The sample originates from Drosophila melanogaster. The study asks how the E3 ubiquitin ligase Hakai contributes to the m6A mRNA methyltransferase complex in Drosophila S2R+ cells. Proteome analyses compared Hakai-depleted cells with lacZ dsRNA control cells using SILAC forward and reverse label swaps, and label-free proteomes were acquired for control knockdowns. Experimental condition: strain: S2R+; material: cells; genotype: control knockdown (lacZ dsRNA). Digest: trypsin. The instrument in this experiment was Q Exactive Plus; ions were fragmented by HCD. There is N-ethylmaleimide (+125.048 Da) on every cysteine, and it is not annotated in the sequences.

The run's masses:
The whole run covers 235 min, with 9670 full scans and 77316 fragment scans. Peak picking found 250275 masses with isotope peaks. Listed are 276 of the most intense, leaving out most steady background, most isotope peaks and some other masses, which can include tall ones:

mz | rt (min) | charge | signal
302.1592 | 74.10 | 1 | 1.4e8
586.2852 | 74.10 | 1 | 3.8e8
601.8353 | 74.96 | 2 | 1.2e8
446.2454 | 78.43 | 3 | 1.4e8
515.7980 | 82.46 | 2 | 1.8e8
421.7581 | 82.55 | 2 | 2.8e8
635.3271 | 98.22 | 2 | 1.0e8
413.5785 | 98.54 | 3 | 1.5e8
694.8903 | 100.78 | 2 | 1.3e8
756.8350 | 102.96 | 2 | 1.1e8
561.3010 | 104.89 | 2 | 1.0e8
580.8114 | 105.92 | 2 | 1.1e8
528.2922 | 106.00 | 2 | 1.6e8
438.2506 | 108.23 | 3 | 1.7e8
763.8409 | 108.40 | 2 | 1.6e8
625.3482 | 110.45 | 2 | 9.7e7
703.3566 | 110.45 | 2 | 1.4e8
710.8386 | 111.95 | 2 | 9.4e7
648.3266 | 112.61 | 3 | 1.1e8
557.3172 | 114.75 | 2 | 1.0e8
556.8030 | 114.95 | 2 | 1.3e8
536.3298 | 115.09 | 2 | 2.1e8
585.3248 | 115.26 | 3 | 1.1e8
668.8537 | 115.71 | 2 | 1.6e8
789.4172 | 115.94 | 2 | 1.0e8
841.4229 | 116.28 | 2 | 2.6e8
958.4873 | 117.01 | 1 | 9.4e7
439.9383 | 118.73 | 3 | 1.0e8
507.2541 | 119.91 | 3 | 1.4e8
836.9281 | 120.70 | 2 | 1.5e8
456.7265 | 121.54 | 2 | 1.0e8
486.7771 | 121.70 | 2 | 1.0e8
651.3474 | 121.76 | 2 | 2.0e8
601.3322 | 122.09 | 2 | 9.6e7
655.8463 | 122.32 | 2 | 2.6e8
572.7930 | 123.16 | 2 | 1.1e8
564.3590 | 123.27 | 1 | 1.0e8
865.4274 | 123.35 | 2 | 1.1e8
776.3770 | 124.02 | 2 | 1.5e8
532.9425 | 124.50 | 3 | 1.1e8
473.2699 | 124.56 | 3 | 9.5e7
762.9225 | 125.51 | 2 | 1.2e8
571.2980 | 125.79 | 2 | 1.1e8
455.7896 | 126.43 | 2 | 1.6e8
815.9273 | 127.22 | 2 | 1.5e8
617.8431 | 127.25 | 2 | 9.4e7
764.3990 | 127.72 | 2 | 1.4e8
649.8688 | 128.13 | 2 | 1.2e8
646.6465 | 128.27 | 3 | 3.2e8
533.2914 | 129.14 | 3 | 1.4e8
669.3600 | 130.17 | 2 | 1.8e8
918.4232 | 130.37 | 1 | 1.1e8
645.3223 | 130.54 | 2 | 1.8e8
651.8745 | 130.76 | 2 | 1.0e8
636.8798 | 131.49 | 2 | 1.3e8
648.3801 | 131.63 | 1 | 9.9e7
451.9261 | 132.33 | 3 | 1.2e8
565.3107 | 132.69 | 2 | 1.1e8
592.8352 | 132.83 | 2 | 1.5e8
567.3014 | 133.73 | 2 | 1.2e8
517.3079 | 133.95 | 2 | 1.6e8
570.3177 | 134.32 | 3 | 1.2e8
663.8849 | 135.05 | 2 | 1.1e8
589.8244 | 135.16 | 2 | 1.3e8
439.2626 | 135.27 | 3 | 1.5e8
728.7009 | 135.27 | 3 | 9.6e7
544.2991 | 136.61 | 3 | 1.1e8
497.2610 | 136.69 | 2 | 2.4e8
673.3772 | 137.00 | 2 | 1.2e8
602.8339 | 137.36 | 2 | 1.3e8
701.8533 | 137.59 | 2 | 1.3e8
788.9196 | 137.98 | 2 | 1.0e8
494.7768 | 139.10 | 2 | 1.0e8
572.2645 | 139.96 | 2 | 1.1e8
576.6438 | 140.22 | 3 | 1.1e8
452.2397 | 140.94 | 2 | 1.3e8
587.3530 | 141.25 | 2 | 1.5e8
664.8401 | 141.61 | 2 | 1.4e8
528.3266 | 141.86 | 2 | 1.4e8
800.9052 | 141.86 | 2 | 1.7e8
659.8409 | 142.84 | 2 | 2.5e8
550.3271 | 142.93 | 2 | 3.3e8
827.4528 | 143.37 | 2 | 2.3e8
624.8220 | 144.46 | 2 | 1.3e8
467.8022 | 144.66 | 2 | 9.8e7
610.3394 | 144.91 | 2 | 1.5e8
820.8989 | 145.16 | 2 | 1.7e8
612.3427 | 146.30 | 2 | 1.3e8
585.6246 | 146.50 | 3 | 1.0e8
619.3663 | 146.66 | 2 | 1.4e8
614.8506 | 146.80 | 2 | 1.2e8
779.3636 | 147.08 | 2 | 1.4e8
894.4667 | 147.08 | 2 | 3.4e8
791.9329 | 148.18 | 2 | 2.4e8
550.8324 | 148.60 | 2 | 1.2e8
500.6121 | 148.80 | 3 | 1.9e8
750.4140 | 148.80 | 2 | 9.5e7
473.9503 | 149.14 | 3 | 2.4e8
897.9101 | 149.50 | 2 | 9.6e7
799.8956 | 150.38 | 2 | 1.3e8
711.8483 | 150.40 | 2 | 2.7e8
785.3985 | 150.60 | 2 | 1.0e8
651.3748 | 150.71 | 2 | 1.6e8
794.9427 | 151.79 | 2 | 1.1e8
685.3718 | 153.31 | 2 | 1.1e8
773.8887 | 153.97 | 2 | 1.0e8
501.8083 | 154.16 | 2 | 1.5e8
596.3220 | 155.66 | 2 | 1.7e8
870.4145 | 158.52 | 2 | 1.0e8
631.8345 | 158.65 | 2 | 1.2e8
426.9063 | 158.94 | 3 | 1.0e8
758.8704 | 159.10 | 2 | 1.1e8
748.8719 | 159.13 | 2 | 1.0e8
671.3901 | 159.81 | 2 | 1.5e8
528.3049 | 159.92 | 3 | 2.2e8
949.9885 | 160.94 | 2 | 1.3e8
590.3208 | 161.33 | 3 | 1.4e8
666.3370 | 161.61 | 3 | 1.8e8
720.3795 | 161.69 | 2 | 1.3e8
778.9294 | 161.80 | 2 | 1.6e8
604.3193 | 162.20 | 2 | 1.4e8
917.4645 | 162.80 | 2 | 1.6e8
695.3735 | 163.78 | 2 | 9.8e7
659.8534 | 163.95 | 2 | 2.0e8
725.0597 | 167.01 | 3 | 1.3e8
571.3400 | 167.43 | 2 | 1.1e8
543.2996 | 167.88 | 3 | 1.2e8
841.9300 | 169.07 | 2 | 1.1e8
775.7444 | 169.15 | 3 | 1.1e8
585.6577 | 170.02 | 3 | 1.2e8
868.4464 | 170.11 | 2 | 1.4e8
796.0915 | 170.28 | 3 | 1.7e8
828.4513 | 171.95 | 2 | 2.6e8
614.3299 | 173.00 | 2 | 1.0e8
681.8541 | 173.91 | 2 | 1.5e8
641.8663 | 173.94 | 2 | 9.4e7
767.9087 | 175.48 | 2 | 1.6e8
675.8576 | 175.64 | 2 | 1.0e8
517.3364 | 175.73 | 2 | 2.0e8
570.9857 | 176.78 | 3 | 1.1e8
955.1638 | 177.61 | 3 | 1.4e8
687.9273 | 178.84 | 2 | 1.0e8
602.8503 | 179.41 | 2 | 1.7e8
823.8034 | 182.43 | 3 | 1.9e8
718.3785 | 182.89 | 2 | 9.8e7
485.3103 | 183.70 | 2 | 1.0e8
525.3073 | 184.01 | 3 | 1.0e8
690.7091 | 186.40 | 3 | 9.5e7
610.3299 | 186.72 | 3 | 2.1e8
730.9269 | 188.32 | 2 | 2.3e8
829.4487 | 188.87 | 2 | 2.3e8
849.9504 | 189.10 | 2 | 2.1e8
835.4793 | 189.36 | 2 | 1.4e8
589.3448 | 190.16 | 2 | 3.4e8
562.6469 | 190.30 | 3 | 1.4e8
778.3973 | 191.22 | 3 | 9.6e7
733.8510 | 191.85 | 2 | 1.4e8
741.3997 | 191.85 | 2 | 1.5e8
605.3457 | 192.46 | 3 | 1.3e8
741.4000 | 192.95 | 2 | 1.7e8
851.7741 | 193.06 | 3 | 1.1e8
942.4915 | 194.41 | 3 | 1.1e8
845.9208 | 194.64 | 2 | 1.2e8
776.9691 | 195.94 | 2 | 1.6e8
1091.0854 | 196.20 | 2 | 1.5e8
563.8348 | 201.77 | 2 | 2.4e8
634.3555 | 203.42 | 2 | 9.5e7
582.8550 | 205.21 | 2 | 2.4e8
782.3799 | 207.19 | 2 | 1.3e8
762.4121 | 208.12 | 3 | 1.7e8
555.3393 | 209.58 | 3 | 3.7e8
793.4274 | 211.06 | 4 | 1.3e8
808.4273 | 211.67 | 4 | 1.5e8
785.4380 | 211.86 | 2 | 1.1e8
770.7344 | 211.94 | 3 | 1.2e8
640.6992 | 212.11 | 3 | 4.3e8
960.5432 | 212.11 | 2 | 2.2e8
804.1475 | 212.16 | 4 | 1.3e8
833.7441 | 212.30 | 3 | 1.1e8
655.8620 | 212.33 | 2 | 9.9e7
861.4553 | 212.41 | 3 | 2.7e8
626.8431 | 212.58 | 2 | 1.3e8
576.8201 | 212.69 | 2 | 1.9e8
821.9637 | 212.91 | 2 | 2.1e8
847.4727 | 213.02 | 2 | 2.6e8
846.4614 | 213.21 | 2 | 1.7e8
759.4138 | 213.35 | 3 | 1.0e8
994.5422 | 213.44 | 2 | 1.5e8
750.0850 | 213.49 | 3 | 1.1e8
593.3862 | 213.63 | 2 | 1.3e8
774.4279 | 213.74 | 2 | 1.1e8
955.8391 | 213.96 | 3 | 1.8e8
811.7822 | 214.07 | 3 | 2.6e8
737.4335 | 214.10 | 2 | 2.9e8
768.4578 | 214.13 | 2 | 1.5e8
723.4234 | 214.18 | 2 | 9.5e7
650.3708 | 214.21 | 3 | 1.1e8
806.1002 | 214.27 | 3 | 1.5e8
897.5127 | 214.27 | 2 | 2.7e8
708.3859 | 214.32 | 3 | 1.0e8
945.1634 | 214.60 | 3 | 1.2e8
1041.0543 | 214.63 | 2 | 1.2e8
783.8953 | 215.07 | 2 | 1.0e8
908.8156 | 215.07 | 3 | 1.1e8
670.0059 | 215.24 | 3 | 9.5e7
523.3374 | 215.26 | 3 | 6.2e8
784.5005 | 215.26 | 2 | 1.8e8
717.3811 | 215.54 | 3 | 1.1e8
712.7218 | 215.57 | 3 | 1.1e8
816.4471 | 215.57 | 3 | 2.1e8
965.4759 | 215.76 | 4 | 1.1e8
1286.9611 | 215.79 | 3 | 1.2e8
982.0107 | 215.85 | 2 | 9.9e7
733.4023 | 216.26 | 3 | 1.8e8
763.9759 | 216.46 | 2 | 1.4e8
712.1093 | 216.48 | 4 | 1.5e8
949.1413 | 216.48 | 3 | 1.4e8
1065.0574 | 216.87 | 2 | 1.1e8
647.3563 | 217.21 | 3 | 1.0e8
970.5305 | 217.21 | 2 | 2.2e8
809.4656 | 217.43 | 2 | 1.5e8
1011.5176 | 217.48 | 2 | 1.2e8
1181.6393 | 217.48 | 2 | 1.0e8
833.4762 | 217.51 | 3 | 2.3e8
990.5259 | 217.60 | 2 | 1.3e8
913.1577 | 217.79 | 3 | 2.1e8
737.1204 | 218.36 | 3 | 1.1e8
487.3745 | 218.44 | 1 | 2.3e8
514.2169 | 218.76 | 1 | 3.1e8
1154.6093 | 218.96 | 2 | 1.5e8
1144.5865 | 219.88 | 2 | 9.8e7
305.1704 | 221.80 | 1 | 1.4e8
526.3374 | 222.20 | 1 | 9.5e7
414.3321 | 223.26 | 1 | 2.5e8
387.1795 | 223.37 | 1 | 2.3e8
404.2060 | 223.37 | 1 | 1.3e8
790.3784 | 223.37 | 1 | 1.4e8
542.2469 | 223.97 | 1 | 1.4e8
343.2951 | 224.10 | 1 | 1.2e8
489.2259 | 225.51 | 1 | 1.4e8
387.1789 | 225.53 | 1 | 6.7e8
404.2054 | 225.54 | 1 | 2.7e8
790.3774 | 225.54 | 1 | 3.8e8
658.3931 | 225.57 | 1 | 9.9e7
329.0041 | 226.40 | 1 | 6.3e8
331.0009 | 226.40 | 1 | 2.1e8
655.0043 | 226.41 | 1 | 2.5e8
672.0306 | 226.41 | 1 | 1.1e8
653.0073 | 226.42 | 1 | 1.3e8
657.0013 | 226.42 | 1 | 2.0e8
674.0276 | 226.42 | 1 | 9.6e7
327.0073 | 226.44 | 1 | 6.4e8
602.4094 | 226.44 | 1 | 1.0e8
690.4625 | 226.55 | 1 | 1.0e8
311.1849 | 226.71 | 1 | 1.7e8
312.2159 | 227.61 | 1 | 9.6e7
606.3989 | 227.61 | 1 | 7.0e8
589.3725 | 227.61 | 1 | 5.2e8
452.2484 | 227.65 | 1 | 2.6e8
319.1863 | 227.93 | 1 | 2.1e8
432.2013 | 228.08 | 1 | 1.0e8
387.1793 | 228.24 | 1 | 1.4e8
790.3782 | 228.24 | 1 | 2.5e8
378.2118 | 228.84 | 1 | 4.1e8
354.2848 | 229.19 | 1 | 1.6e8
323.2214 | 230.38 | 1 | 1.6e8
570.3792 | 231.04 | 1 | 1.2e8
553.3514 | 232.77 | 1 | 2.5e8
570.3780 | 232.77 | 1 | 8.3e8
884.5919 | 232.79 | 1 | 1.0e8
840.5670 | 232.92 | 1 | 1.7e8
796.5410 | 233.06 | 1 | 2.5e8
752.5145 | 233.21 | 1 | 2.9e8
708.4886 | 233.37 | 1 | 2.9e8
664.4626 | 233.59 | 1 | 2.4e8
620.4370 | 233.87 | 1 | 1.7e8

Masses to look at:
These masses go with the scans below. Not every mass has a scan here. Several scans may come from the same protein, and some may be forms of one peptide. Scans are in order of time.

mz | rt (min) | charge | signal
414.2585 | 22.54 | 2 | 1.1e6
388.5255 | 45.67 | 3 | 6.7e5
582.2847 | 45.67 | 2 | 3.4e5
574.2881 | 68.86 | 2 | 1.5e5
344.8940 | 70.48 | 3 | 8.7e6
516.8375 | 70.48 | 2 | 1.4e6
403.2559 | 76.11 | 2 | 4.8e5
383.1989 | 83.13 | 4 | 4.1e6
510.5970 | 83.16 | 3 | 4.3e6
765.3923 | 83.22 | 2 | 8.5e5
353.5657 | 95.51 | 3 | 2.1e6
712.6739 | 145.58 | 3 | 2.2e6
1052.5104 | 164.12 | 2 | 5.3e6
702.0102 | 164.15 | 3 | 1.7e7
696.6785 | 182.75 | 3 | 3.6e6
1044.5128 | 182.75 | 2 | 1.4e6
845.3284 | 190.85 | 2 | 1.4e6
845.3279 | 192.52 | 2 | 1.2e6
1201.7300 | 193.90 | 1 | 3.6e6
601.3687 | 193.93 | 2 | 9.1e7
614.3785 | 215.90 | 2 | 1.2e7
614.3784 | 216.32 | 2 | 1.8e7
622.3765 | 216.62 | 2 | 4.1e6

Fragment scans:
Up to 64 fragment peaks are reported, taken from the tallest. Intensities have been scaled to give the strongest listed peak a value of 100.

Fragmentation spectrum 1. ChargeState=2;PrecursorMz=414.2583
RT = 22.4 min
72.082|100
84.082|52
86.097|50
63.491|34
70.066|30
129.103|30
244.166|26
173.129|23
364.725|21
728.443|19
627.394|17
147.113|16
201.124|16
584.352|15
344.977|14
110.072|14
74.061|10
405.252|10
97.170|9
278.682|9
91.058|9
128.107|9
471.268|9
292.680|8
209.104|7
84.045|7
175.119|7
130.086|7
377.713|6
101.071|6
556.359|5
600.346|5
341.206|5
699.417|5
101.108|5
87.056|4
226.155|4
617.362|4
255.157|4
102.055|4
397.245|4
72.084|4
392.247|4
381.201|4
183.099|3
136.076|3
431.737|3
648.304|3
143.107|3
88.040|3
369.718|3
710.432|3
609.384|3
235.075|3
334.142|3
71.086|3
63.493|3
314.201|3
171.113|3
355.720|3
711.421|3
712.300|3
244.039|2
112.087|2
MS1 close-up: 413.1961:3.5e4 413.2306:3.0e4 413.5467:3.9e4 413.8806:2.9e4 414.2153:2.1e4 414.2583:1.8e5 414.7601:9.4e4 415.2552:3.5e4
Peak labels:
147.113: y1 +K
244.166: y2 +P
627.394: y5 +NRL
314.201: y5²⁺
728.443: y6 +T
364.725: y6²⁺
201.124: b2 +VT
471.268: b4 +NR
584.352: b5 +L
292.680: b5²⁺
341.206: b6²⁺ +P
129.103: y1-H2O
130.086: y1-NH3
226.155: y2-H2O
710.432: y6-H2O
711.421: y6-NH3
355.720: y6-H2O²⁺
173.129: a2
556.359: a5
405.252: prec-H2O²⁺
70.066: imm(P)
72.082: imm(V)
74.061: imm(T)
84.082: imm(K-NH3)
86.097: imm(L/I)
87.056: imm(N)
101.108: imm(K)
112.087: imm(R-NH3)
First choice: VTNRLPK (0.95)

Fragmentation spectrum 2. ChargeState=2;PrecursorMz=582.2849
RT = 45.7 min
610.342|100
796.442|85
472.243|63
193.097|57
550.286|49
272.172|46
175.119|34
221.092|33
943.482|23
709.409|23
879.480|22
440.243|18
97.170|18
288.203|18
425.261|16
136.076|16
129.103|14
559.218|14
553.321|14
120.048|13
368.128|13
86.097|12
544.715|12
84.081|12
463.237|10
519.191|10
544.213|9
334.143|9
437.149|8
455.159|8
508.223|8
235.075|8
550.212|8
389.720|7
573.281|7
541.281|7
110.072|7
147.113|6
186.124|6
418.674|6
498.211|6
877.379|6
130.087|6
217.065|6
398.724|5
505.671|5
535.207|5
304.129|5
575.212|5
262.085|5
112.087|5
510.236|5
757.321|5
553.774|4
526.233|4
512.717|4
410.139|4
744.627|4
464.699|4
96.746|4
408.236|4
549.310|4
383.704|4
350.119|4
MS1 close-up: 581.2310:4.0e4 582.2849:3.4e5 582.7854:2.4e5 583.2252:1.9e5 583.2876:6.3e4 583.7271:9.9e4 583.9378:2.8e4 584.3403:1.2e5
Peak labels:
175.119: y1 +R
288.203: y2 +I
425.261: y3 +H
553.321: y4 +Q
610.342: y5 +G
709.409: y6 +V
796.442: y7 +S
398.724: y7²⁺
943.482: y8 +M[+15.9949]
472.243: y8²⁺
553.774: y9²⁺ +Y
221.092: b2 +GY
368.128: b3 +M[+15.9949]
455.159: b4 +S
408.236: y3-NH3
389.720: y7-H2O²⁺
879.480: y8-CH4SO
440.243: y8-CH4SO²⁺
463.237: y8-H2O²⁺
304.129: b3-CH4SO
350.119: b3-H2O
437.149: b4-H2O
193.097: a2
550.286: prec-CH4SO²⁺
573.281: prec-H2O²⁺
217.065: internal M[+15.9949]S-H2O
235.075: internal M[+15.9949]S
334.143: internal M[+15.9949]SV
86.097: imm(L/I)
110.072: imm(H)
112.087: imm(R-NH3)
136.076: imm(Y)
First choice: GYM[+15.9949]SVGQHIR (0.99)

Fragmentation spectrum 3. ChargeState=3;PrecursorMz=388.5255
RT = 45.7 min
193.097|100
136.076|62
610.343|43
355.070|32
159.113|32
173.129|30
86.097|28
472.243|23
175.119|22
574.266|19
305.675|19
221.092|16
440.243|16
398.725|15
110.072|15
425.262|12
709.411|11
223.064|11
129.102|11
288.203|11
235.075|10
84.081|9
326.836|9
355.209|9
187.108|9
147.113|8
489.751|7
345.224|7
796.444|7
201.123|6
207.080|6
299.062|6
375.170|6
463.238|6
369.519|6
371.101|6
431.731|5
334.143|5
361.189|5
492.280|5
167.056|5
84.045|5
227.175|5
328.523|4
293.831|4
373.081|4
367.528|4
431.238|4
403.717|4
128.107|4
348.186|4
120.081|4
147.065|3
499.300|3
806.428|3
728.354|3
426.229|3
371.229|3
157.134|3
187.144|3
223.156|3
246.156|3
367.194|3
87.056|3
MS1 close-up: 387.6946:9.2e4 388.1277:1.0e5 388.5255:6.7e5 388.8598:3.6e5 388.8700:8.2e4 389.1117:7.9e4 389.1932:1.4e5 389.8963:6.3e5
The same neutral mass as scan 2, in a different charge state and at about the same time. Shared peaks include that scan's y1, y2, y3, y5, y6, y7, y7²⁺ and y8²⁺.
Peak labels:
175.119: y1 +R
288.203: y2 +I
425.262: y3 +H
610.343: y5 +GQ
305.675: y5²⁺
709.411: y6 +V
355.209: y6²⁺
796.444: y7 +S
398.725: y7²⁺
472.243: y8²⁺ +M[+15.9949]
369.519: y9³⁺ +Y
221.092: b2 +GY
440.243: y8-CH4SO²⁺
463.238: y8-H2O²⁺
193.097: a2
367.194: prec-CH4SO³⁺
159.113: internal SV-CO
187.108: internal SV
207.080: internal M[+15.9949]S-CO
235.075: internal M[+15.9949]S
334.143: internal M[+15.9949]SV
84.045: imm(Q-NH3)
86.097: imm(L/I)
110.072: imm(H)
136.076: imm(Y)
367.528: prec-CH4SO³⁺ 13C
First choice: GYM[+15.9949]SVGQHIR (0.99)

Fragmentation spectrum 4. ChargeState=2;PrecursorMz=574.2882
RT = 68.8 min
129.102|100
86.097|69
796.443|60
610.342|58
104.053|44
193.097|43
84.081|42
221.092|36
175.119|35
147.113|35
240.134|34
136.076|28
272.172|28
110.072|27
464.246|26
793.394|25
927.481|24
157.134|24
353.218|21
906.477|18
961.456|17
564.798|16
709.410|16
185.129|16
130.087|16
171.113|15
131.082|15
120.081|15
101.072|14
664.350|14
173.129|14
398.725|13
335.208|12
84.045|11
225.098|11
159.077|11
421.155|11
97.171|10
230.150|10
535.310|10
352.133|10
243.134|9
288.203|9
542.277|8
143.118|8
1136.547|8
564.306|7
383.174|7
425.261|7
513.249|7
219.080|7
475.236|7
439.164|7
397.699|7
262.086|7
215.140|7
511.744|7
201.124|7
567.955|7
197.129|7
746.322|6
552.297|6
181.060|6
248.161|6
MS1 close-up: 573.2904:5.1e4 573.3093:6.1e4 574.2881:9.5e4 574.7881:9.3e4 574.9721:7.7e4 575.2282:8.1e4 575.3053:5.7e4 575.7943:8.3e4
Against scan 3, the neutral mass is about 15.99 Da lighter. Recurring here: scan 3's b2, y1, y2, y3, y5, y6, y7 and y7²⁺. Moved by the same mass, divided by the ion's charge: scan 3's y8²⁺ to 464.246.
Peak labels:
175.119: y1 +R
288.203: y2 +I
425.261: y3 +H
610.342: y5 +GQ
709.410: y6 +V
796.443: y7 +S
398.725: y7²⁺
927.481: y8 +M
464.246: y8²⁺
221.092: b2 +GY
352.133: b3 +M
439.164: b4 +S
535.310: y4-H2O
421.155: b4-H2O
193.097: a2
219.080: internal MS
84.045: imm(Q-NH3)
86.097: imm(L/I)
101.072: imm(Q)
104.053: imm(M)
110.072: imm(H)
136.076: imm(Y)
First choice: GYMSVGQHIR (0.99)

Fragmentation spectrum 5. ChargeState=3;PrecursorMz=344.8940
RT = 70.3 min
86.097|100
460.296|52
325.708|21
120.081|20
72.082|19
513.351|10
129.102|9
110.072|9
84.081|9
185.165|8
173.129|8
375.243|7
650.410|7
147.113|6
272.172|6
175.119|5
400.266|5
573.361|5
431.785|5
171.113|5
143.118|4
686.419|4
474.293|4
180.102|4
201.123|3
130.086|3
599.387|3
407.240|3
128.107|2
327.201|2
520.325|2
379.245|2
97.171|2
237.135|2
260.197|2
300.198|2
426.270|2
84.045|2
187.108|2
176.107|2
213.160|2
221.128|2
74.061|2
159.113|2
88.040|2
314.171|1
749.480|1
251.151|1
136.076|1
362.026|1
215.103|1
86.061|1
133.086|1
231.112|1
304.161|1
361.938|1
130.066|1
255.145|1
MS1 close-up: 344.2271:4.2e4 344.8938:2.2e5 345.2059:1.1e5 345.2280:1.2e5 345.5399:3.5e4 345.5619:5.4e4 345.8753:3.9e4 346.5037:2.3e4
Peak labels:
175.119: y1 +R
272.172: y2 +P
400.266: y3 +K
513.351: y4 +L
650.410: y5 +H
325.708: y5²⁺
749.480: y6 +V
375.243: y6²⁺
431.785: y7²⁺ +L
460.296: y8²⁺ +G
171.113: b2 +IG
520.325: b5 +LVH
255.145: y2-NH3
143.118: a2
185.165: internal LV-CO
213.160: internal LV
237.135: internal VH
251.151: internal HL
379.245: internal HLK
407.240: internal GLVH
72.082: imm(V)
84.081: imm(K-NH3)
86.097: imm(L/I)
110.072: imm(H)
First choice: IGLVHLKPR (0.99)

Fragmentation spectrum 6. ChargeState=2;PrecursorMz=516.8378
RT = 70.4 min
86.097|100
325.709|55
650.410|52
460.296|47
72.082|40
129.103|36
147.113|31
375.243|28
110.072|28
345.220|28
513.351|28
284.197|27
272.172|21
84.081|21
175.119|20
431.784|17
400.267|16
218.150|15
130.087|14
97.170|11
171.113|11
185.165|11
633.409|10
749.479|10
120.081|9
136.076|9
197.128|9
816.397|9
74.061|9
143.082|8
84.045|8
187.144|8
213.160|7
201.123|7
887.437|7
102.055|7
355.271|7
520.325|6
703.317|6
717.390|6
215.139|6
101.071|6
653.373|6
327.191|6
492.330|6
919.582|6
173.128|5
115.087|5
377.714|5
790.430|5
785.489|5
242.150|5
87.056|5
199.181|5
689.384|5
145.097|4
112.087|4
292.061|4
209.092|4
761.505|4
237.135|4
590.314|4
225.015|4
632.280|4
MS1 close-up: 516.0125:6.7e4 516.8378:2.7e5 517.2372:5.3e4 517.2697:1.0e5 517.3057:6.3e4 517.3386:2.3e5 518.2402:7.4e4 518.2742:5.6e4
Same neutral mass as scan 5, at another charge and at about the same time. Recurring here: that scan's y3, y4, y5, y5²⁺, y6, y6²⁺, y7²⁺ and y8²⁺.
Peak labels:
175.119: y1 +R
272.172: y2 +P
400.267: y3 +K
513.351: y4 +L
650.410: y5 +H
325.709: y5²⁺
749.479: y6 +V
375.243: y6²⁺
431.784: y7²⁺ +L
919.582: y8 +G
460.296: y8²⁺
171.113: b2 +IG
284.197: b3 +L
520.325: b5 +VH
633.409: b6 +L
761.505: b7 +K
492.330: a5
185.165: internal LV-CO
213.160: internal LV
237.135: internal VH
72.082: imm(V)
84.081: imm(K-NH3)
86.097: imm(L/I)
110.072: imm(H)
112.087: imm(R-NH3)
First choice: IGLVHLKPR (0.99)

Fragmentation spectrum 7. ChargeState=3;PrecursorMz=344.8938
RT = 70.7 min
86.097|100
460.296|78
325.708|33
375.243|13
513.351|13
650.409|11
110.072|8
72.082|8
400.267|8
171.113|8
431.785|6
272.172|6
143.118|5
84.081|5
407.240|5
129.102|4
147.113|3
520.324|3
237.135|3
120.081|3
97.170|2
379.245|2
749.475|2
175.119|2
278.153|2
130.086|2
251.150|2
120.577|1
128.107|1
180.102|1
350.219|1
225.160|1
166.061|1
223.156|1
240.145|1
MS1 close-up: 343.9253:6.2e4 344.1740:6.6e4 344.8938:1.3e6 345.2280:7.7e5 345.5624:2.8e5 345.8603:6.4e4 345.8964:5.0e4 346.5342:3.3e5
Same precursor as scan 5 and at about the same time. Shared peaks include that scan's y3, y4, y5, y5²⁺, y6, y6²⁺, y7²⁺ and y8²⁺.
Peak labels:
175.119: y1 +R
272.172: y2 +P
400.267: y3 +K
513.351: y4 +L
650.409: y5 +H
325.708: y5²⁺
749.475: y6 +V
375.243: y6²⁺
431.785: y7²⁺ +L
460.296: y8²⁺ +G
171.113: b2 +IG
520.324: b5 +LVH
143.118: a2
223.156: internal HL-CO
237.135: internal VH
251.150: internal HL
350.219: internal LVH
379.245: internal HLK
407.240: internal GLVH
72.082: imm(V)
84.081: imm(K-NH3)
86.097: imm(L/I)
110.072: imm(H)
First choice: IGLVHLKPR (0.99)

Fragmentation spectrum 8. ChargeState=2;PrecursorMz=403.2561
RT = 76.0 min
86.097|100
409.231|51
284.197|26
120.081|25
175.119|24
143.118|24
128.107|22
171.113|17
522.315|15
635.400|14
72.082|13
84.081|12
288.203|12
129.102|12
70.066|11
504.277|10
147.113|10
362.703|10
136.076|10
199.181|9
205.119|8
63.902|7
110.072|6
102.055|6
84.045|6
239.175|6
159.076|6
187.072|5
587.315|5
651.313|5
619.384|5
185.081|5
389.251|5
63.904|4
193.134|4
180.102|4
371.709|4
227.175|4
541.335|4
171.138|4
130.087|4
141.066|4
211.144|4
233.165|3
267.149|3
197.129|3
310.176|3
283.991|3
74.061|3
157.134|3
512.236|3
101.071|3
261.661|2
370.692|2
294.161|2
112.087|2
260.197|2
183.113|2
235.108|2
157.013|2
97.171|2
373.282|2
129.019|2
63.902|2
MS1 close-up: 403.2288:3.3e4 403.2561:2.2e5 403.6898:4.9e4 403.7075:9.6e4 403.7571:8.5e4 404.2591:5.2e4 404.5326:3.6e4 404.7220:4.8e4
Peak labels:
175.119: y1 +R
409.231: y3 +PH
522.315: y4 +L
261.661: y4²⁺
635.400: y5 +L
171.113: b2 +GL
284.197: b3 +L
143.118: a2
199.181: internal LL-CO
211.144: internal LP
227.175: internal LL
70.066: imm(P)
86.097: imm(L/I)
110.072: imm(H)
112.087: imm(R-NH3)
First choice: GLLLPHR (0.85)

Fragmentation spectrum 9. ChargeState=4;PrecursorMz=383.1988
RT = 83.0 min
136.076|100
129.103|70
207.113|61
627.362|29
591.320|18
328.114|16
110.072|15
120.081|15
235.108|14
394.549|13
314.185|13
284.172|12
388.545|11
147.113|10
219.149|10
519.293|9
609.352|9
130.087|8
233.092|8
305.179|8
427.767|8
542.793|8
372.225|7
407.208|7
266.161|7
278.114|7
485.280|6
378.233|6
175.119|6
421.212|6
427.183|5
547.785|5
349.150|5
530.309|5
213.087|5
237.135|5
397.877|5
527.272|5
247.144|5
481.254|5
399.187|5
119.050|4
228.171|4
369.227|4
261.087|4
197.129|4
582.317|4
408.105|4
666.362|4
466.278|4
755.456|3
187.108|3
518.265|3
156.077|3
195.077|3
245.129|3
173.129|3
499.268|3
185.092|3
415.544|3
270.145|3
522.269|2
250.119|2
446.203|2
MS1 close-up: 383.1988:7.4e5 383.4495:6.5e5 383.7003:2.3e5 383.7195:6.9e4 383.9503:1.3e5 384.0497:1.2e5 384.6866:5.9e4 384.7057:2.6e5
Peak labels:
147.113: y1 +K
284.172: y2 +H
530.309: y4 +FV
627.362: y5 +P
314.185: y5²⁺
755.456: y6 +K
378.233: y6²⁺
427.767: y7²⁺ +V
485.280: y8²⁺ +D
542.793: y9²⁺ +D
591.320: y10²⁺ +P
394.549: y10³⁺
235.108: b2 +AY
349.150: b3 +N
446.203: b4 +P
129.103: y1-H2O
130.087: y1-NH3
266.161: y2-H2O
582.317: y10-H2O²⁺
207.113: a2
185.092: internal PD-CO
213.087: internal PD
219.149: internal FV-CO
228.171: internal VK
237.135: internal VH
245.129: internal PF
247.144: internal FV
250.119: internal YN-CO
278.114: internal YN
328.114: internal PDD
427.183: internal PDDV
481.254: internal PFVH
110.072: imm(H)
120.081: imm(F)
136.076: imm(Y)
First choice: AYNPDDVKPFVHK (0.99)

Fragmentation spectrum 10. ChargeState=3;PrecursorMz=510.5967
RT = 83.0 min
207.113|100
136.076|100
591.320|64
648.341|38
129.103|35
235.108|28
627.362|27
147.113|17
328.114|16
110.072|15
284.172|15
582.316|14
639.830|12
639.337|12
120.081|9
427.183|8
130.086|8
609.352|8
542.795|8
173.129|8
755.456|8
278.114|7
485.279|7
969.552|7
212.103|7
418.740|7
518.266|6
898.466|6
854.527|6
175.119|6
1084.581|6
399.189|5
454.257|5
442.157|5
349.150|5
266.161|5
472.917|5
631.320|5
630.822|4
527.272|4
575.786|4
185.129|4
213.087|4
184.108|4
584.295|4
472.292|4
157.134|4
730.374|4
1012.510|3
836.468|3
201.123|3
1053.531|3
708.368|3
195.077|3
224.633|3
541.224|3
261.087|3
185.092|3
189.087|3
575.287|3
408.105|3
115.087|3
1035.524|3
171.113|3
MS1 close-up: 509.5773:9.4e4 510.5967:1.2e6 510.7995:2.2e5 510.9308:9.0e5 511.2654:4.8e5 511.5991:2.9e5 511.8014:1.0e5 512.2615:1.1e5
The same neutral mass as scan 9, at another charge and at about the same time. The peaks in common include that scan's b3, y1, y2, y5, y6, y8²⁺, y9²⁺ and y10²⁺.
Peak labels:
147.113: y1 +K
284.172: y2 +H
627.362: y5 +PFV
755.456: y6 +K
854.527: y7 +V
969.552: y8 +D
485.279: y8²⁺
1084.581: y9 +D
542.795: y9²⁺
591.320: y10²⁺ +P
648.341: y11²⁺ +N
235.108: b2 +AY
349.150: b3 +N
129.103: y1-H2O
130.086: y1-NH3
266.161: y2-H2O
582.316: y10-H2O²⁺
639.337: y11-H2O²⁺
639.830: y11-NH3²⁺
207.113: a2
184.108: internal NP-CO
185.092: internal PD-CO
212.103: internal NP
213.087: internal PD
278.114: internal YN
328.114: internal PDD
427.183: internal PDDV
442.157: internal NPDD
472.292: internal VKPF
110.072: imm(H)
120.081: imm(F)
136.076: imm(Y)
First choice: AYNPDDVKPFVHK (0.99)

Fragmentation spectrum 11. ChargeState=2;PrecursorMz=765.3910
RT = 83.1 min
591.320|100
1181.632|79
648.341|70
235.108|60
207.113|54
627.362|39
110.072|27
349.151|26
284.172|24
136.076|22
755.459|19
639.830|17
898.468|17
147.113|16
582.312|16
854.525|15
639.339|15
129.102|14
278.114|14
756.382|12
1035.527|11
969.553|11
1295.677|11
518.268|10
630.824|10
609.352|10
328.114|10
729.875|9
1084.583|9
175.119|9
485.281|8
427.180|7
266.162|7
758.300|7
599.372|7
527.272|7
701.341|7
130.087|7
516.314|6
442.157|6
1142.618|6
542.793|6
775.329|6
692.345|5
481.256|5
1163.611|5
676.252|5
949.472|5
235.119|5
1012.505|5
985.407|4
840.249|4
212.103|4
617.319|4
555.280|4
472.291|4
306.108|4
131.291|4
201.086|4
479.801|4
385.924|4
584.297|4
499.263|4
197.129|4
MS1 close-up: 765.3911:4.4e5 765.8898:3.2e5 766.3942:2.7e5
Same neutral mass as scan 10, in a different charge state and at about the same time. The peaks in common include that scan's y6, y7, y8, y8²⁺, y9, y9²⁺, y10²⁺ and y11²⁺.
Peak labels:
147.113: y1 +K
284.172: y2 +H
627.362: y5 +PFV
755.459: y6 +K
854.525: y7 +V
969.553: y8 +D
485.281: y8²⁺
1084.583: y9 +D
542.793: y9²⁺
1181.632: y10 +P
591.320: y10²⁺
1295.677: y11 +N
648.341: y11²⁺
729.875: y12²⁺ +Y
235.108: b2 +AY
349.151: b3 +N
676.252: b6 +PDD
775.329: b7 +V
692.345: b12²⁺
129.102: y1-H2O
130.087: y1-NH3
266.162: y2-H2O
582.312: y10-H2O²⁺
639.339: y11-H2O²⁺
639.830: y11-NH3²⁺
758.300: b7-NH3
207.113: a2
756.382: prec-H2O²⁺
212.103: internal NP
278.114: internal YN
328.114: internal PDD
427.180: internal PDDV
442.157: internal NPDD
472.291: internal VKPF
481.256: internal PFVH
555.280: internal PDDVK
110.072: imm(H)
136.076: imm(Y)
First choice: AYNPDDVKPFVHK (0.99)

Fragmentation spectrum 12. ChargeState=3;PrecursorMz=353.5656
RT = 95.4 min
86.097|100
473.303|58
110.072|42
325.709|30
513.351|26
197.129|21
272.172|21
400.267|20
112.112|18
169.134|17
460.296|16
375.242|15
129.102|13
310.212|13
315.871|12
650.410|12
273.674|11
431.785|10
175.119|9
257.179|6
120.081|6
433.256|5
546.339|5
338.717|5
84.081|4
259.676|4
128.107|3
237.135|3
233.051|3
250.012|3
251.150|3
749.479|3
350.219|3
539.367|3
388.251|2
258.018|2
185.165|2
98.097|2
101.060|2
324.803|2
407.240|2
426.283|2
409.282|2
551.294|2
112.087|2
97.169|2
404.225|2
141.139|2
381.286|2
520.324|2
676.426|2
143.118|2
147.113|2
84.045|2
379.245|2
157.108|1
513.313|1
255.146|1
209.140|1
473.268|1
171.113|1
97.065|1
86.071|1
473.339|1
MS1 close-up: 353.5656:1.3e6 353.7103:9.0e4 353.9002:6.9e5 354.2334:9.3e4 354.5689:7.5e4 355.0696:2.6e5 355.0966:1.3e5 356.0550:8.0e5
Relative to scan 6, this peptide measures about 26.01 Da heavier. Shared peaks include scan 6's y3, y4, y5, y5²⁺, y6, y6²⁺, y7²⁺ and y8²⁺. Shifted by that mass: that scan's b2 to 197.129, b3 to 310.212, b5 to 546.339.
Peak labels:
175.119: y1 +R
272.172: y2 +P
400.267: y3 +K
513.351: y4 +L
257.179: y4²⁺
650.410: y5 +H
325.709: y5²⁺
749.479: y6 +V
375.242: y6²⁺
431.785: y7²⁺ +L
460.296: y8²⁺ +G
197.129: b2 +[+26.0157]-IG
310.212: b3 +L
409.282: b4 +V
546.339: b5 +H
273.674: b5²⁺
157.108: y1-H2O
255.146: y2-NH3
112.112: a1
169.134: a2
381.286: a4
143.118: internal GL-CO
171.113: internal GL
209.140: internal VH-CO
237.135: internal VH
251.150: internal HL
350.219: internal LVH
379.245: internal HLK
407.240: internal GLVH
84.081: imm(K-NH3)
86.097: imm(L/I)
110.072: imm(H)
112.087: imm(R-NH3)
First choice: [+26.0157]-IGLVHLKPR (0.80)

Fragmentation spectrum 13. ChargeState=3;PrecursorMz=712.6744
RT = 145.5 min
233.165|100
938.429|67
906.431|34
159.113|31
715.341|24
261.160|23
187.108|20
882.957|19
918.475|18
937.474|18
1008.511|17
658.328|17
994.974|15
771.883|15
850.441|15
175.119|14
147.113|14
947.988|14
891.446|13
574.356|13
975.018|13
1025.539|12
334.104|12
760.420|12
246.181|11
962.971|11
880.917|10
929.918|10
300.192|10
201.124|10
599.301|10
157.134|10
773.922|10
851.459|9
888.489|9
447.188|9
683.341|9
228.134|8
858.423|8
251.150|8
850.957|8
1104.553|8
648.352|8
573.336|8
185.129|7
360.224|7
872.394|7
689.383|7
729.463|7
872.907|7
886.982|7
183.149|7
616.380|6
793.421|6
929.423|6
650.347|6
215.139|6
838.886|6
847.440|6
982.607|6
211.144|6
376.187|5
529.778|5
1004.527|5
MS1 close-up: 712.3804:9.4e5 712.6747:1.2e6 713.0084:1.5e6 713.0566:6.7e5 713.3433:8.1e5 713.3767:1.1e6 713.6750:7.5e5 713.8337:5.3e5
Peak labels:
147.113: y1 +K
246.181: y2 +V
360.224: y3 +N
574.356: y5 +TL
689.383: y6 +D
760.420: y7 +A
1025.539: y9 +HQ
715.341: y12²⁺ +M[+15.9949]EQ
771.883: y13²⁺ +I
880.917: y14²⁺ +W[+31.9898]
938.429: y15²⁺ +D
994.974: y16²⁺ +L
261.160: b2 +FL
376.187: b3 +D
1008.511: y9-NH3
683.341: y12-CH4SO²⁺
906.431: y15-CH4SO²⁺
929.423: y15-H2O²⁺
929.918: y15-NH3²⁺
962.971: y16-CH4SO²⁺
233.165: a2
215.139: internal TL
228.134: internal LN
334.104: internal DW[+31.9898]
447.188: internal LDW[+31.9898]
First choice: FLDW[+31.9898]IM[+15.9949]EQHQADTLNVK (0.90)

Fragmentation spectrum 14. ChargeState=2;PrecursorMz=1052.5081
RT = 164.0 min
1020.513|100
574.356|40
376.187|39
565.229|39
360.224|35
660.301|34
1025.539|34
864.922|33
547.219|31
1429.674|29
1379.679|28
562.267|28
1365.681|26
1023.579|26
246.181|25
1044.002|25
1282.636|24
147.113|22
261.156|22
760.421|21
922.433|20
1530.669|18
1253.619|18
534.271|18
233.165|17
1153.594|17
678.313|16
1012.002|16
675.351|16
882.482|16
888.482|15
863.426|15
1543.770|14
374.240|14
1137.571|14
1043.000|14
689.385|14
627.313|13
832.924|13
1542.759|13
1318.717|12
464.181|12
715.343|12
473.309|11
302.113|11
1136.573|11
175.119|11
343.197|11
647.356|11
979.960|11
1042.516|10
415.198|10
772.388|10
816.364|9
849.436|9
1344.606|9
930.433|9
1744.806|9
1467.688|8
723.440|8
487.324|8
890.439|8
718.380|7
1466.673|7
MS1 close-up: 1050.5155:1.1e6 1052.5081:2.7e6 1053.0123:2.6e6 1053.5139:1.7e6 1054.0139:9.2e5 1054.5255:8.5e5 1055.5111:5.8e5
Relative to scan 13, this peptide measures about 32.00 Da lighter. Recurring here: that scan's y1, y2, y3, y5, y6, y7, y9 and y12²⁺. Moved by the same mass, divided by the ion's charge: that scan's y14²⁺ to 864.922, y15²⁺ to 922.433.
Peak labels:
147.113: y1 +K
246.181: y2 +V
360.224: y3 +N
473.309: y4 +L
574.356: y5 +T
689.385: y6 +D
760.421: y7 +A
888.482: y8 +Q
1025.539: y9 +H
1153.594: y10 +Q
1282.636: y11 +E
1429.674: y12 +M[+15.9949]
715.343: y12²⁺
1542.759: y13 +I
864.922: y14²⁺ +W
922.433: y15²⁺ +D
261.156: b2 +FL
376.187: b3 +D
562.267: b4 +W
675.351: b5 +I
1344.606: b10
1530.669: b12 +AD
816.364: b13²⁺ +T
1744.806: b14 +L
343.197: y3-NH3
1136.573: y10-NH3
1365.681: y12-CH4SO
832.924: y14-CH4SO²⁺
890.439: y15-CH4SO²⁺
1466.673: b12-CH4SO
233.165: a2
534.271: a4
647.356: a5
1020.513: prec-CH4SO²⁺
1044.002: prec-NH3²⁺
302.113: internal DW
415.198: internal LDW
1137.571: y10-NH3 13C
1467.688: b12-CH4SO 13C
1543.770: y13 13C
First choice: FLDWIM[+15.9949]EQHQADTLNVK (0.99)

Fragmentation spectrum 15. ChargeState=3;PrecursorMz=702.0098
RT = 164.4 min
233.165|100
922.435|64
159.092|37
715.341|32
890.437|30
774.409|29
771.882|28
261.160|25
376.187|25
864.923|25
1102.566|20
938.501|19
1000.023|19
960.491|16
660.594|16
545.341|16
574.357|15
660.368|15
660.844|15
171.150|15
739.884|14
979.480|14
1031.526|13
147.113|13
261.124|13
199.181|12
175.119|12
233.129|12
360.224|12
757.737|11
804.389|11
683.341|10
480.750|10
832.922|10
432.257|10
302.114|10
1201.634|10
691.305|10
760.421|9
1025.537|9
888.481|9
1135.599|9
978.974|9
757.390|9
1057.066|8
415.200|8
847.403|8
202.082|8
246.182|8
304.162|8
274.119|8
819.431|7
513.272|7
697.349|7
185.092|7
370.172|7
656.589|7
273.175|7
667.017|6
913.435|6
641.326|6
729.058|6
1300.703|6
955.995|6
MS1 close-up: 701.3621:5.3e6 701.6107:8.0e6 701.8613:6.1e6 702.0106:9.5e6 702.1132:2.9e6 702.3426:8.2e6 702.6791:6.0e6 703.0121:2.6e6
The same neutral mass as scan 14, at another charge and at about the same time. Recurring here: scan 14's y3, y5, y7, y8, y9, y12²⁺, y14²⁺ and y15²⁺.
Peak labels:
147.113: y1 +K
246.182: y2 +V
360.224: y3 +N
574.357: y5 +TL
760.421: y7 +AD
888.481: y8 +Q
1025.537: y9 +H
513.272: y9²⁺
715.341: y12²⁺ +M[+15.9949]EQ
771.882: y13²⁺ +I
864.923: y14²⁺ +W
922.435: y15²⁺ +D
978.974: y16²⁺ +L
261.160: b2 +FL
376.187: b3 +D
683.341: y12-CH4SO²⁺
739.884: y13-CH4SO²⁺
832.922: y14-CH4SO²⁺
890.437: y15-CH4SO²⁺
913.435: y15-H2O²⁺
233.165: a2
274.119: internal DW-CO
302.114: internal DW
415.200: internal LDW
159.092: imm(W)
979.480: y16²⁺ 13C
First choice: FLDWIM[+15.9949]EQHQADTLNVK (0.99)
Likely co-fragmented peptide: YPSNASAIAQQQDKVVAAWNDLKER [z=4] - y1 175.119, b2 261.124, y2 304.162, y3 432.257, y4 545.341, y5 660.368, b7 691.305, y6 774.409, b8 804.389, y7 960.491, y8 1031.526, y9 1102.566, y10 1201.634, y11 1300.703

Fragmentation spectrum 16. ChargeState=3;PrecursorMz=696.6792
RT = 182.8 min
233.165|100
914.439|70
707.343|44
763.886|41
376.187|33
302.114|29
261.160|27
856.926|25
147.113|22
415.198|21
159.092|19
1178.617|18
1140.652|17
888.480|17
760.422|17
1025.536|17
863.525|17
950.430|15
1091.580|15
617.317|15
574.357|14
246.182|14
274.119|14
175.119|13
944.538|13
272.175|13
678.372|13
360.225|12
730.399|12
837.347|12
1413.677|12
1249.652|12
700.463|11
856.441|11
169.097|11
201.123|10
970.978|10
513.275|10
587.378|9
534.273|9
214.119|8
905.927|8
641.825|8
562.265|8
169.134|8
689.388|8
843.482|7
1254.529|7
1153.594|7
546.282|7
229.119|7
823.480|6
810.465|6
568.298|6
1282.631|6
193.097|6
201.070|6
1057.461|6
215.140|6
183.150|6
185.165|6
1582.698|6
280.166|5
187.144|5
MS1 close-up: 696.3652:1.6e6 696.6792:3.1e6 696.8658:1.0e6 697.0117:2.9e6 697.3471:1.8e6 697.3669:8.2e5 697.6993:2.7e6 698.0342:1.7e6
Compared with scan 14, this peptide measures about 15.99 Da lighter. The peaks in common include that scan's y3, y5, y6, y7, y8, y9, y10 and y11. Shifted by that mass, divided by the ion's charge: scan 14's y12 to 1413.677, y12²⁺ to 707.343, y14²⁺ to 856.926, y15²⁺ to 914.439.
Peak labels:
147.113: y1 +K
246.182: y2 +V
360.225: y3 +N
574.357: y5 +TL
689.388: y6 +D
760.422: y7 +A
888.480: y8 +Q
1025.536: y9 +H
513.275: y9²⁺
1153.594: y10 +Q
1282.631: y11 +E
641.825: y11²⁺
1413.677: y12 +M
707.343: y12²⁺
763.886: y13²⁺ +I
856.926: y14²⁺ +W
914.439: y15²⁺ +D
970.978: y16²⁺ +L
261.160: b2 +FL
376.187: b3 +D
562.265: b4 +W
568.298: y10-H2O²⁺
905.927: y15-NH3²⁺
233.165: a2
534.273: a4
187.144: internal TL-CO
201.123: internal LD-CO
214.119: internal NV
215.140: internal TL
229.119: internal LD
274.119: internal DW-CO
302.114: internal DW
415.198: internal LDW
159.092: imm(W)
First choice: FLDWIMEQHQADTLNVK (0.99)
Likely co-fragmented peptide: KM[+15.9949]DPEGYIPVTLIASFHR [z=3] - y1 175.119, y4 546.282, y5 617.317, y6 730.399, b7 837.347, y7 843.482, y8 944.538, b8 950.430, y10 1140.652

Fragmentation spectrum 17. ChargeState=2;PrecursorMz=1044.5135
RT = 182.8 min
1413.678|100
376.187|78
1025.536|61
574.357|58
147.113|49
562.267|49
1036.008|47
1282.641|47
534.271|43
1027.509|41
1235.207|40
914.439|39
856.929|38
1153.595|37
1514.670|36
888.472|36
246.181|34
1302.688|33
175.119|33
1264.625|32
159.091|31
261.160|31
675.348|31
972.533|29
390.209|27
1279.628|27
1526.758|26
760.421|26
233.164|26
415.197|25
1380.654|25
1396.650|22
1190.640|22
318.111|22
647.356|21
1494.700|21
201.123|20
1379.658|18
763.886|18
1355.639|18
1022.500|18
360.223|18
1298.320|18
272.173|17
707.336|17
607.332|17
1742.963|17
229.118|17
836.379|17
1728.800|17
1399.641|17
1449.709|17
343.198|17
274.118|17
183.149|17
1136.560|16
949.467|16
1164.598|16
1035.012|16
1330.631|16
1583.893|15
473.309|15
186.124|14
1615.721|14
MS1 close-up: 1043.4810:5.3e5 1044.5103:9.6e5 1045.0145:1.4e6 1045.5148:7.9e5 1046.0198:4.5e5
Same neutral mass as scan 16, at another charge and at about the same time. Recurring here: scan 16's y9, y10, y11, y12, y12²⁺, y13²⁺, y14²⁺ and y15²⁺.
Peak labels:
147.113: y1 +K
246.181: y2 +V
360.223: y3 +N
473.309: y4 +L
574.357: y5 +T
760.421: y7 +AD
888.472: y8 +Q
1025.536: y9 +H
1153.595: y10 +Q
1282.641: y11 +E
1413.678: y12 +M
707.336: y12²⁺
1526.758: y13 +I
763.886: y13²⁺
856.929: y14²⁺ +W
914.439: y15²⁺ +D
261.160: b2 +FL
376.187: b3 +D
562.267: b4 +W
675.348: b5 +I
1399.641: b11
1514.670: b12 +D
1615.721: b13 +T
1728.800: b14 +L
343.198: y3-NH3
1136.560: y10-NH3
1264.625: y11-H2O
1396.650: y12-NH3
233.164: a2
534.271: a4
647.356: a5
1036.008: prec-NH3²⁺
201.123: internal LD-CO
229.118: internal LD
415.197: internal LDW
159.091: imm(W)
First choice: FLDWIMEQHQADTLNVK (0.99)

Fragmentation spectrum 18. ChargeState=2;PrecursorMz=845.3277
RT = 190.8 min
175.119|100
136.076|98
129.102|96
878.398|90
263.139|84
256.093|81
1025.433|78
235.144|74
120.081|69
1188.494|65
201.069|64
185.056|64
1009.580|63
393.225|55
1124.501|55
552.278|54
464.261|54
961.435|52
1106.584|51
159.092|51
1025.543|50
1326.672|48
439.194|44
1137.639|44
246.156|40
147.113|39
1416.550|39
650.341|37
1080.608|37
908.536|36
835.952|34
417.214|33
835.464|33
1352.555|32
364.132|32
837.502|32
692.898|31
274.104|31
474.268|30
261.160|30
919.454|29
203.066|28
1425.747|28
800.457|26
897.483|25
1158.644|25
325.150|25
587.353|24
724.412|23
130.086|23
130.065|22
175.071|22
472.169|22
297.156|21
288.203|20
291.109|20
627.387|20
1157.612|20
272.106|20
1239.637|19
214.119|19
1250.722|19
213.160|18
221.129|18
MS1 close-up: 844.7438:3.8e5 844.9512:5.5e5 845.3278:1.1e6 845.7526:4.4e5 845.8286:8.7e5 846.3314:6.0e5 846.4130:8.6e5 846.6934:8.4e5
Peak labels:
175.119: y1 +R
246.156: y2 +A
393.225: y3 +F
464.261: y4 +A
650.341: y5 +W
878.398: y6 +C
1025.433: y7 +M[+15.9949]
1188.494: y8 +Y
1416.550: y9 +C
203.066: b2 +DS
274.104: b3 +A
961.435: y7-CH4SO
1124.501: y8-CH4SO
1352.555: y9-CH4SO
185.056: b2-H2O
256.093: b3-H2O
175.071: a2
120.081: imm(F)
136.076: imm(Y)
159.092: imm(W)
First choice: DSACYM[+15.9949]CWAFAR (0.99)

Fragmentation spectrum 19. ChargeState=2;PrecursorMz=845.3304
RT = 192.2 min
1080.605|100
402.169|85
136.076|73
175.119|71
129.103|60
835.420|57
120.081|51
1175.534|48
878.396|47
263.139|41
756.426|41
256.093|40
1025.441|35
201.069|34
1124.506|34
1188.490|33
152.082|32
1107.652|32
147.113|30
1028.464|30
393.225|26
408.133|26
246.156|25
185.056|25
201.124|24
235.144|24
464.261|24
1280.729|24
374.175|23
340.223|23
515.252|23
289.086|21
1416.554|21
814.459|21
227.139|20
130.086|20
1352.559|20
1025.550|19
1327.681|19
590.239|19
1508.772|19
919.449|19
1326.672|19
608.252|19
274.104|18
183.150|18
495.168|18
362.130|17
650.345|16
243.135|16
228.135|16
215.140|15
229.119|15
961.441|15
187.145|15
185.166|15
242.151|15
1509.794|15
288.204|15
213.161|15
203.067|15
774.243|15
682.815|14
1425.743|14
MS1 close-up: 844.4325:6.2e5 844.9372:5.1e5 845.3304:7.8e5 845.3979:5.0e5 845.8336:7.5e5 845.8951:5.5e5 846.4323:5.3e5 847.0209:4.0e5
Same precursor as scan 18. Recurring here: scan 18's y2, y3, y4, y5, y6, y7, y8 and y9.
Peak labels:
175.119: y1 +R
246.156: y2 +A
393.225: y3 +F
464.261: y4 +A
650.345: y5 +W
878.396: y6 +C
1025.441: y7 +M[+15.9949]
1188.490: y8 +Y
1416.554: y9 +C
203.067: b2 +DS
274.104: b3 +A
961.441: y7-CH4SO
1124.506: y8-CH4SO
1352.559: y9-CH4SO
185.056: b2-H2O
256.093: b3-H2O
120.081: imm(F)
136.076: imm(Y)
First choice: DSACYM[+15.9949]CWAFAR (0.99)

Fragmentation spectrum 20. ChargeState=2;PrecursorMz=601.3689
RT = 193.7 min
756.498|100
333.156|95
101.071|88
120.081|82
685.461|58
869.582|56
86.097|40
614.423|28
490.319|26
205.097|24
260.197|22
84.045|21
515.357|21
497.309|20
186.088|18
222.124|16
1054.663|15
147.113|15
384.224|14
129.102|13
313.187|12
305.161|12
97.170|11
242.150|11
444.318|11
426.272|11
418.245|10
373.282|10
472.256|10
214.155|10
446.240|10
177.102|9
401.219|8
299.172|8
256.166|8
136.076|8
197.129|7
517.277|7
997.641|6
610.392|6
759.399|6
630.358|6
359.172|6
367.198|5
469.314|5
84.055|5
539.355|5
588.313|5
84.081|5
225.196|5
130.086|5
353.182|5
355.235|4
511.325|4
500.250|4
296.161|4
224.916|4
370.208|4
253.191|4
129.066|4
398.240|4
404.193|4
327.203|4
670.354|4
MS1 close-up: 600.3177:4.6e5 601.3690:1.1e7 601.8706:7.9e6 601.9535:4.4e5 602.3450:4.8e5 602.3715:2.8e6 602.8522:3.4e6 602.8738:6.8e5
Peak labels:
147.113: y1 +K
260.197: y2 +L
373.282: y3 +I
444.318: y4 +A
515.357: y5 +A
614.423: y6 +V
685.461: y7 +A
756.498: y8 +A
869.582: y9 +L
997.641: y10 +Q
1054.663: y11 +G
205.097: b2 +FG
333.156: b3 +Q
446.240: b4 +L
517.277: b5 +A
588.313: b6 +A
129.102: y1-H2O
130.086: y1-NH3
500.250: b5-NH3
670.354: b7-NH3
177.102: a2
305.161: a3
418.245: a4
186.088: internal GQ
214.155: internal QL-CO
242.150: internal QL
256.166: internal LAA
299.172: internal GQL
313.187: internal QLA
355.235: internal LAAV
370.208: internal GQLA
384.224: internal QLAA
84.045: imm(Q-NH3)
84.081: imm(K-NH3)
86.097: imm(L/I)
101.071: imm(Q)
120.081: imm(F)
First choice: FGQLAAVAAILK (0.99)

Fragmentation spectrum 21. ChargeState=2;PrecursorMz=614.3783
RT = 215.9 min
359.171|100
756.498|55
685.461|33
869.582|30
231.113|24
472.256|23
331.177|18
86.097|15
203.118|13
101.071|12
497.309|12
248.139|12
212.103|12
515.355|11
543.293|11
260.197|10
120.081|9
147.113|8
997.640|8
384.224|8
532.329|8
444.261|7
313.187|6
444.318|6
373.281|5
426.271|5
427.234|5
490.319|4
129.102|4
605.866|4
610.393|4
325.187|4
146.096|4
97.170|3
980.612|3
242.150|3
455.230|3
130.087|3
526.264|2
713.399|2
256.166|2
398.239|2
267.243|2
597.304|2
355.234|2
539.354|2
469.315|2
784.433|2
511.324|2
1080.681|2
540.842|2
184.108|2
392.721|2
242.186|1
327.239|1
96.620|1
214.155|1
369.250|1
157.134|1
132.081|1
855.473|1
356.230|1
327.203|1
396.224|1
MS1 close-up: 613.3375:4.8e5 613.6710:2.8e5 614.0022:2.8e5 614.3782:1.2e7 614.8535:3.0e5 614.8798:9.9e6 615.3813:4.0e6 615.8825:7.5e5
Peak labels: no ion series assigned
First choice: not identified

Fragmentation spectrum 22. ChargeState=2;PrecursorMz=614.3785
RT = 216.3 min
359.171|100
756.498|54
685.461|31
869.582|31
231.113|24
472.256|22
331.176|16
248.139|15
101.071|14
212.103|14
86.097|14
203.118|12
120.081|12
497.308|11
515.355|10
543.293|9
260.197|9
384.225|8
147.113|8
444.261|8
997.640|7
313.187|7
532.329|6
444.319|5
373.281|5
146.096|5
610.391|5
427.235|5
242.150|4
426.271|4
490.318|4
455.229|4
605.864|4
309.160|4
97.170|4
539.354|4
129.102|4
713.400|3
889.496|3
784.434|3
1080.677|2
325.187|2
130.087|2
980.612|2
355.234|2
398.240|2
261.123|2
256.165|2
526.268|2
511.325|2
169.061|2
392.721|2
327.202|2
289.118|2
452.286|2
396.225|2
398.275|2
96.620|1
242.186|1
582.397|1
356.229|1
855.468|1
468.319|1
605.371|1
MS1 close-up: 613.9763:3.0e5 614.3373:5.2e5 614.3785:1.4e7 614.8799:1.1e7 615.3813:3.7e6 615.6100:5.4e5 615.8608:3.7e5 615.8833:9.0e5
Against scan 20, the neutral mass is about 26.02 Da heavier. Recurring here: that scan's y2, y3, y4, y5, y7, y8, y9 and y10. Shifted by that mass: scan 20's b2 to 231.113, b3 to 359.171, b4 to 472.256, b5 to 543.293.
Peak labels:
147.113: y1 +K
260.197: y2 +L
373.281: y3 +I
444.319: y4 +A
515.355: y5 +A
685.461: y7 +AV
756.498: y8 +A
869.582: y9 +L
997.640: y10 +Q
231.113: b2 +[+26.0157]-FG
359.171: b3 +Q
472.256: b4 +L
543.293: b5 +A
713.400: b7 +AV
784.434: b8 +A
855.468: b9 +A
129.102: y1-H2O
130.087: y1-NH3
242.186: y2-H2O
980.612: y10-NH3
455.229: b4-NH3
526.268: b5-NH3
146.096: a1
203.118: a2
331.176: a3
444.261: a4
605.371: prec-H2O²⁺
605.864: prec-NH3²⁺
242.150: internal QL
256.165: internal LAA
313.187: internal QLA
355.234: internal LAAV
384.225: internal QLAA
86.097: imm(L/I)
101.071: imm(Q)
120.081: imm(F)
First choice: [+26.0157]-FGQLAAVAAILK (0.50)

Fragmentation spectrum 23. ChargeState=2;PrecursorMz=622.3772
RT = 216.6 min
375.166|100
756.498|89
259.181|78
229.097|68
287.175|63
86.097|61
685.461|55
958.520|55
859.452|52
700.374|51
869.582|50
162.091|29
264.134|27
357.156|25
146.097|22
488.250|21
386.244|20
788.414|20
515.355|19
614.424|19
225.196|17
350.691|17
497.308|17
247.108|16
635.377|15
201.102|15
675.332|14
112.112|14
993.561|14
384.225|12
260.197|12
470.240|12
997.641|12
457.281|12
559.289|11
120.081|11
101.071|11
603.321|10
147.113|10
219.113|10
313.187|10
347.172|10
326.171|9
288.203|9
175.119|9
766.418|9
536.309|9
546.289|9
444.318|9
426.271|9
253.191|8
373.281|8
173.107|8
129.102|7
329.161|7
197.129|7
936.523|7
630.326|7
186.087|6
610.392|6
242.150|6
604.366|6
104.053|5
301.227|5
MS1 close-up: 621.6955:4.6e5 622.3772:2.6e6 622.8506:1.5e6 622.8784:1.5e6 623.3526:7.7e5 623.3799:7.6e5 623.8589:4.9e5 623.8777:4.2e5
Against scan 20, the neutral mass is about 42.02 Da heavier. The peaks in common include scan 20's y3, y4, y5, y6, y7, y8, y9 and y10. Shifted by that mass: that scan's b2 to 247.108, b3 to 375.166, b4 to 488.250, b5 to 559.289, b6 to 630.326.
Peak labels:
147.113: y1 +K
260.197: y2 +L
373.281: y3 +I
444.318: y4 +A
515.355: y5 +A
614.424: y6 +V
685.461: y7 +A
756.498: y8 +A
869.582: y9 +L
997.641: y10 +Q
247.108: b2 +[+42.0106]-FG
375.166: b3 +Q
488.250: b4 +L
559.289: b5 +A
630.326: b6 +A
129.102: y1-H2O
229.097: b2-H2O
357.156: b3-H2O
470.240: b4-H2O
162.091: a1
219.113: a2
347.172: a3
186.087: internal GQ
242.150: internal QL
313.187: internal QLA
384.225: internal QLAA
86.097: imm(L/I)
101.071: imm(Q)
120.081: imm(F)
First choice: [+42.0106]-FGQLAAVAAILK (0.75)

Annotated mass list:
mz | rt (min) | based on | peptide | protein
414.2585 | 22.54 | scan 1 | VTNRLPK | Tbcd
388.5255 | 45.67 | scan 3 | GYM[+15.9949]SVGQHIR | Tbcd
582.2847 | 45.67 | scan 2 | GYM[+15.9949]SVGQHIR | Tbcd
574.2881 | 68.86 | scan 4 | GYMSVGQHIR | Tbcd
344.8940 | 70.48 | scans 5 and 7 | IGLVHLKPR | Tbcd
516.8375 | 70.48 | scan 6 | IGLVHLKPR | Tbcd
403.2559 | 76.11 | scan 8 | GLLLPHR | Tbcd
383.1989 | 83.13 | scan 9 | AYNPDDVKPFVHK | Tbcd
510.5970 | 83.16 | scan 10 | AYNPDDVKPFVHK | Tbcd
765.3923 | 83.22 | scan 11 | AYNPDDVKPFVHK | Tbcd
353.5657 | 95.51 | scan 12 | [+26.0157]-IGLVHLKPR (uncertain) | Tbcd, if the peptide is right
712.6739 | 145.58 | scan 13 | FLDW[+31.9898]IM[+15.9949]EQHQADTLNVK | Tbcd
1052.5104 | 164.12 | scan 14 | FLDWIM[+15.9949]EQHQADTLNVK | Tbcd
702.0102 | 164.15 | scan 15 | FLDWIM[+15.9949]EQHQADTLNVK | Tbcd
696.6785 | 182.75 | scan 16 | FLDWIMEQHQADTLNVK | Tbcd
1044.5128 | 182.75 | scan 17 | FLDWIMEQHQADTLNVK | Tbcd
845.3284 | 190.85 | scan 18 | DSACYM[+15.9949]CWAFAR | Tbcd
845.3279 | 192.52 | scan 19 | DSACYM[+15.9949]CWAFAR | Tbcd
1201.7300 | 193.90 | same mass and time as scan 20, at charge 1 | FGQLAAVAAILK | Tbcd
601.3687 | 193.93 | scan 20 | FGQLAAVAAILK | Tbcd
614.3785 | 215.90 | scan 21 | not assigned | -
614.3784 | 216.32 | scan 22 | [+26.0157]-FGQLAAVAAILK (uncertain) | Tbcd, if the peptide is right
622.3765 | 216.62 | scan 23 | [+42.0106]-FGQLAAVAAILK (uncertain) | Tbcd, if the peptide is right

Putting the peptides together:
- Scans 1, 2, 3, 4, 5, 6, 7, 8, 9, 10, 11, 13, 14, 15, 16, 17, 18, 19 and 20: 8 peptides of Tubulin-specific chaperone D (Tbcd, Q9VQ78). These scans cover residues 228-256, 298-306, 381-387, 424-430 and 449-483 of its 1189 residues. Scans 12, 22 and 23 may belong here too.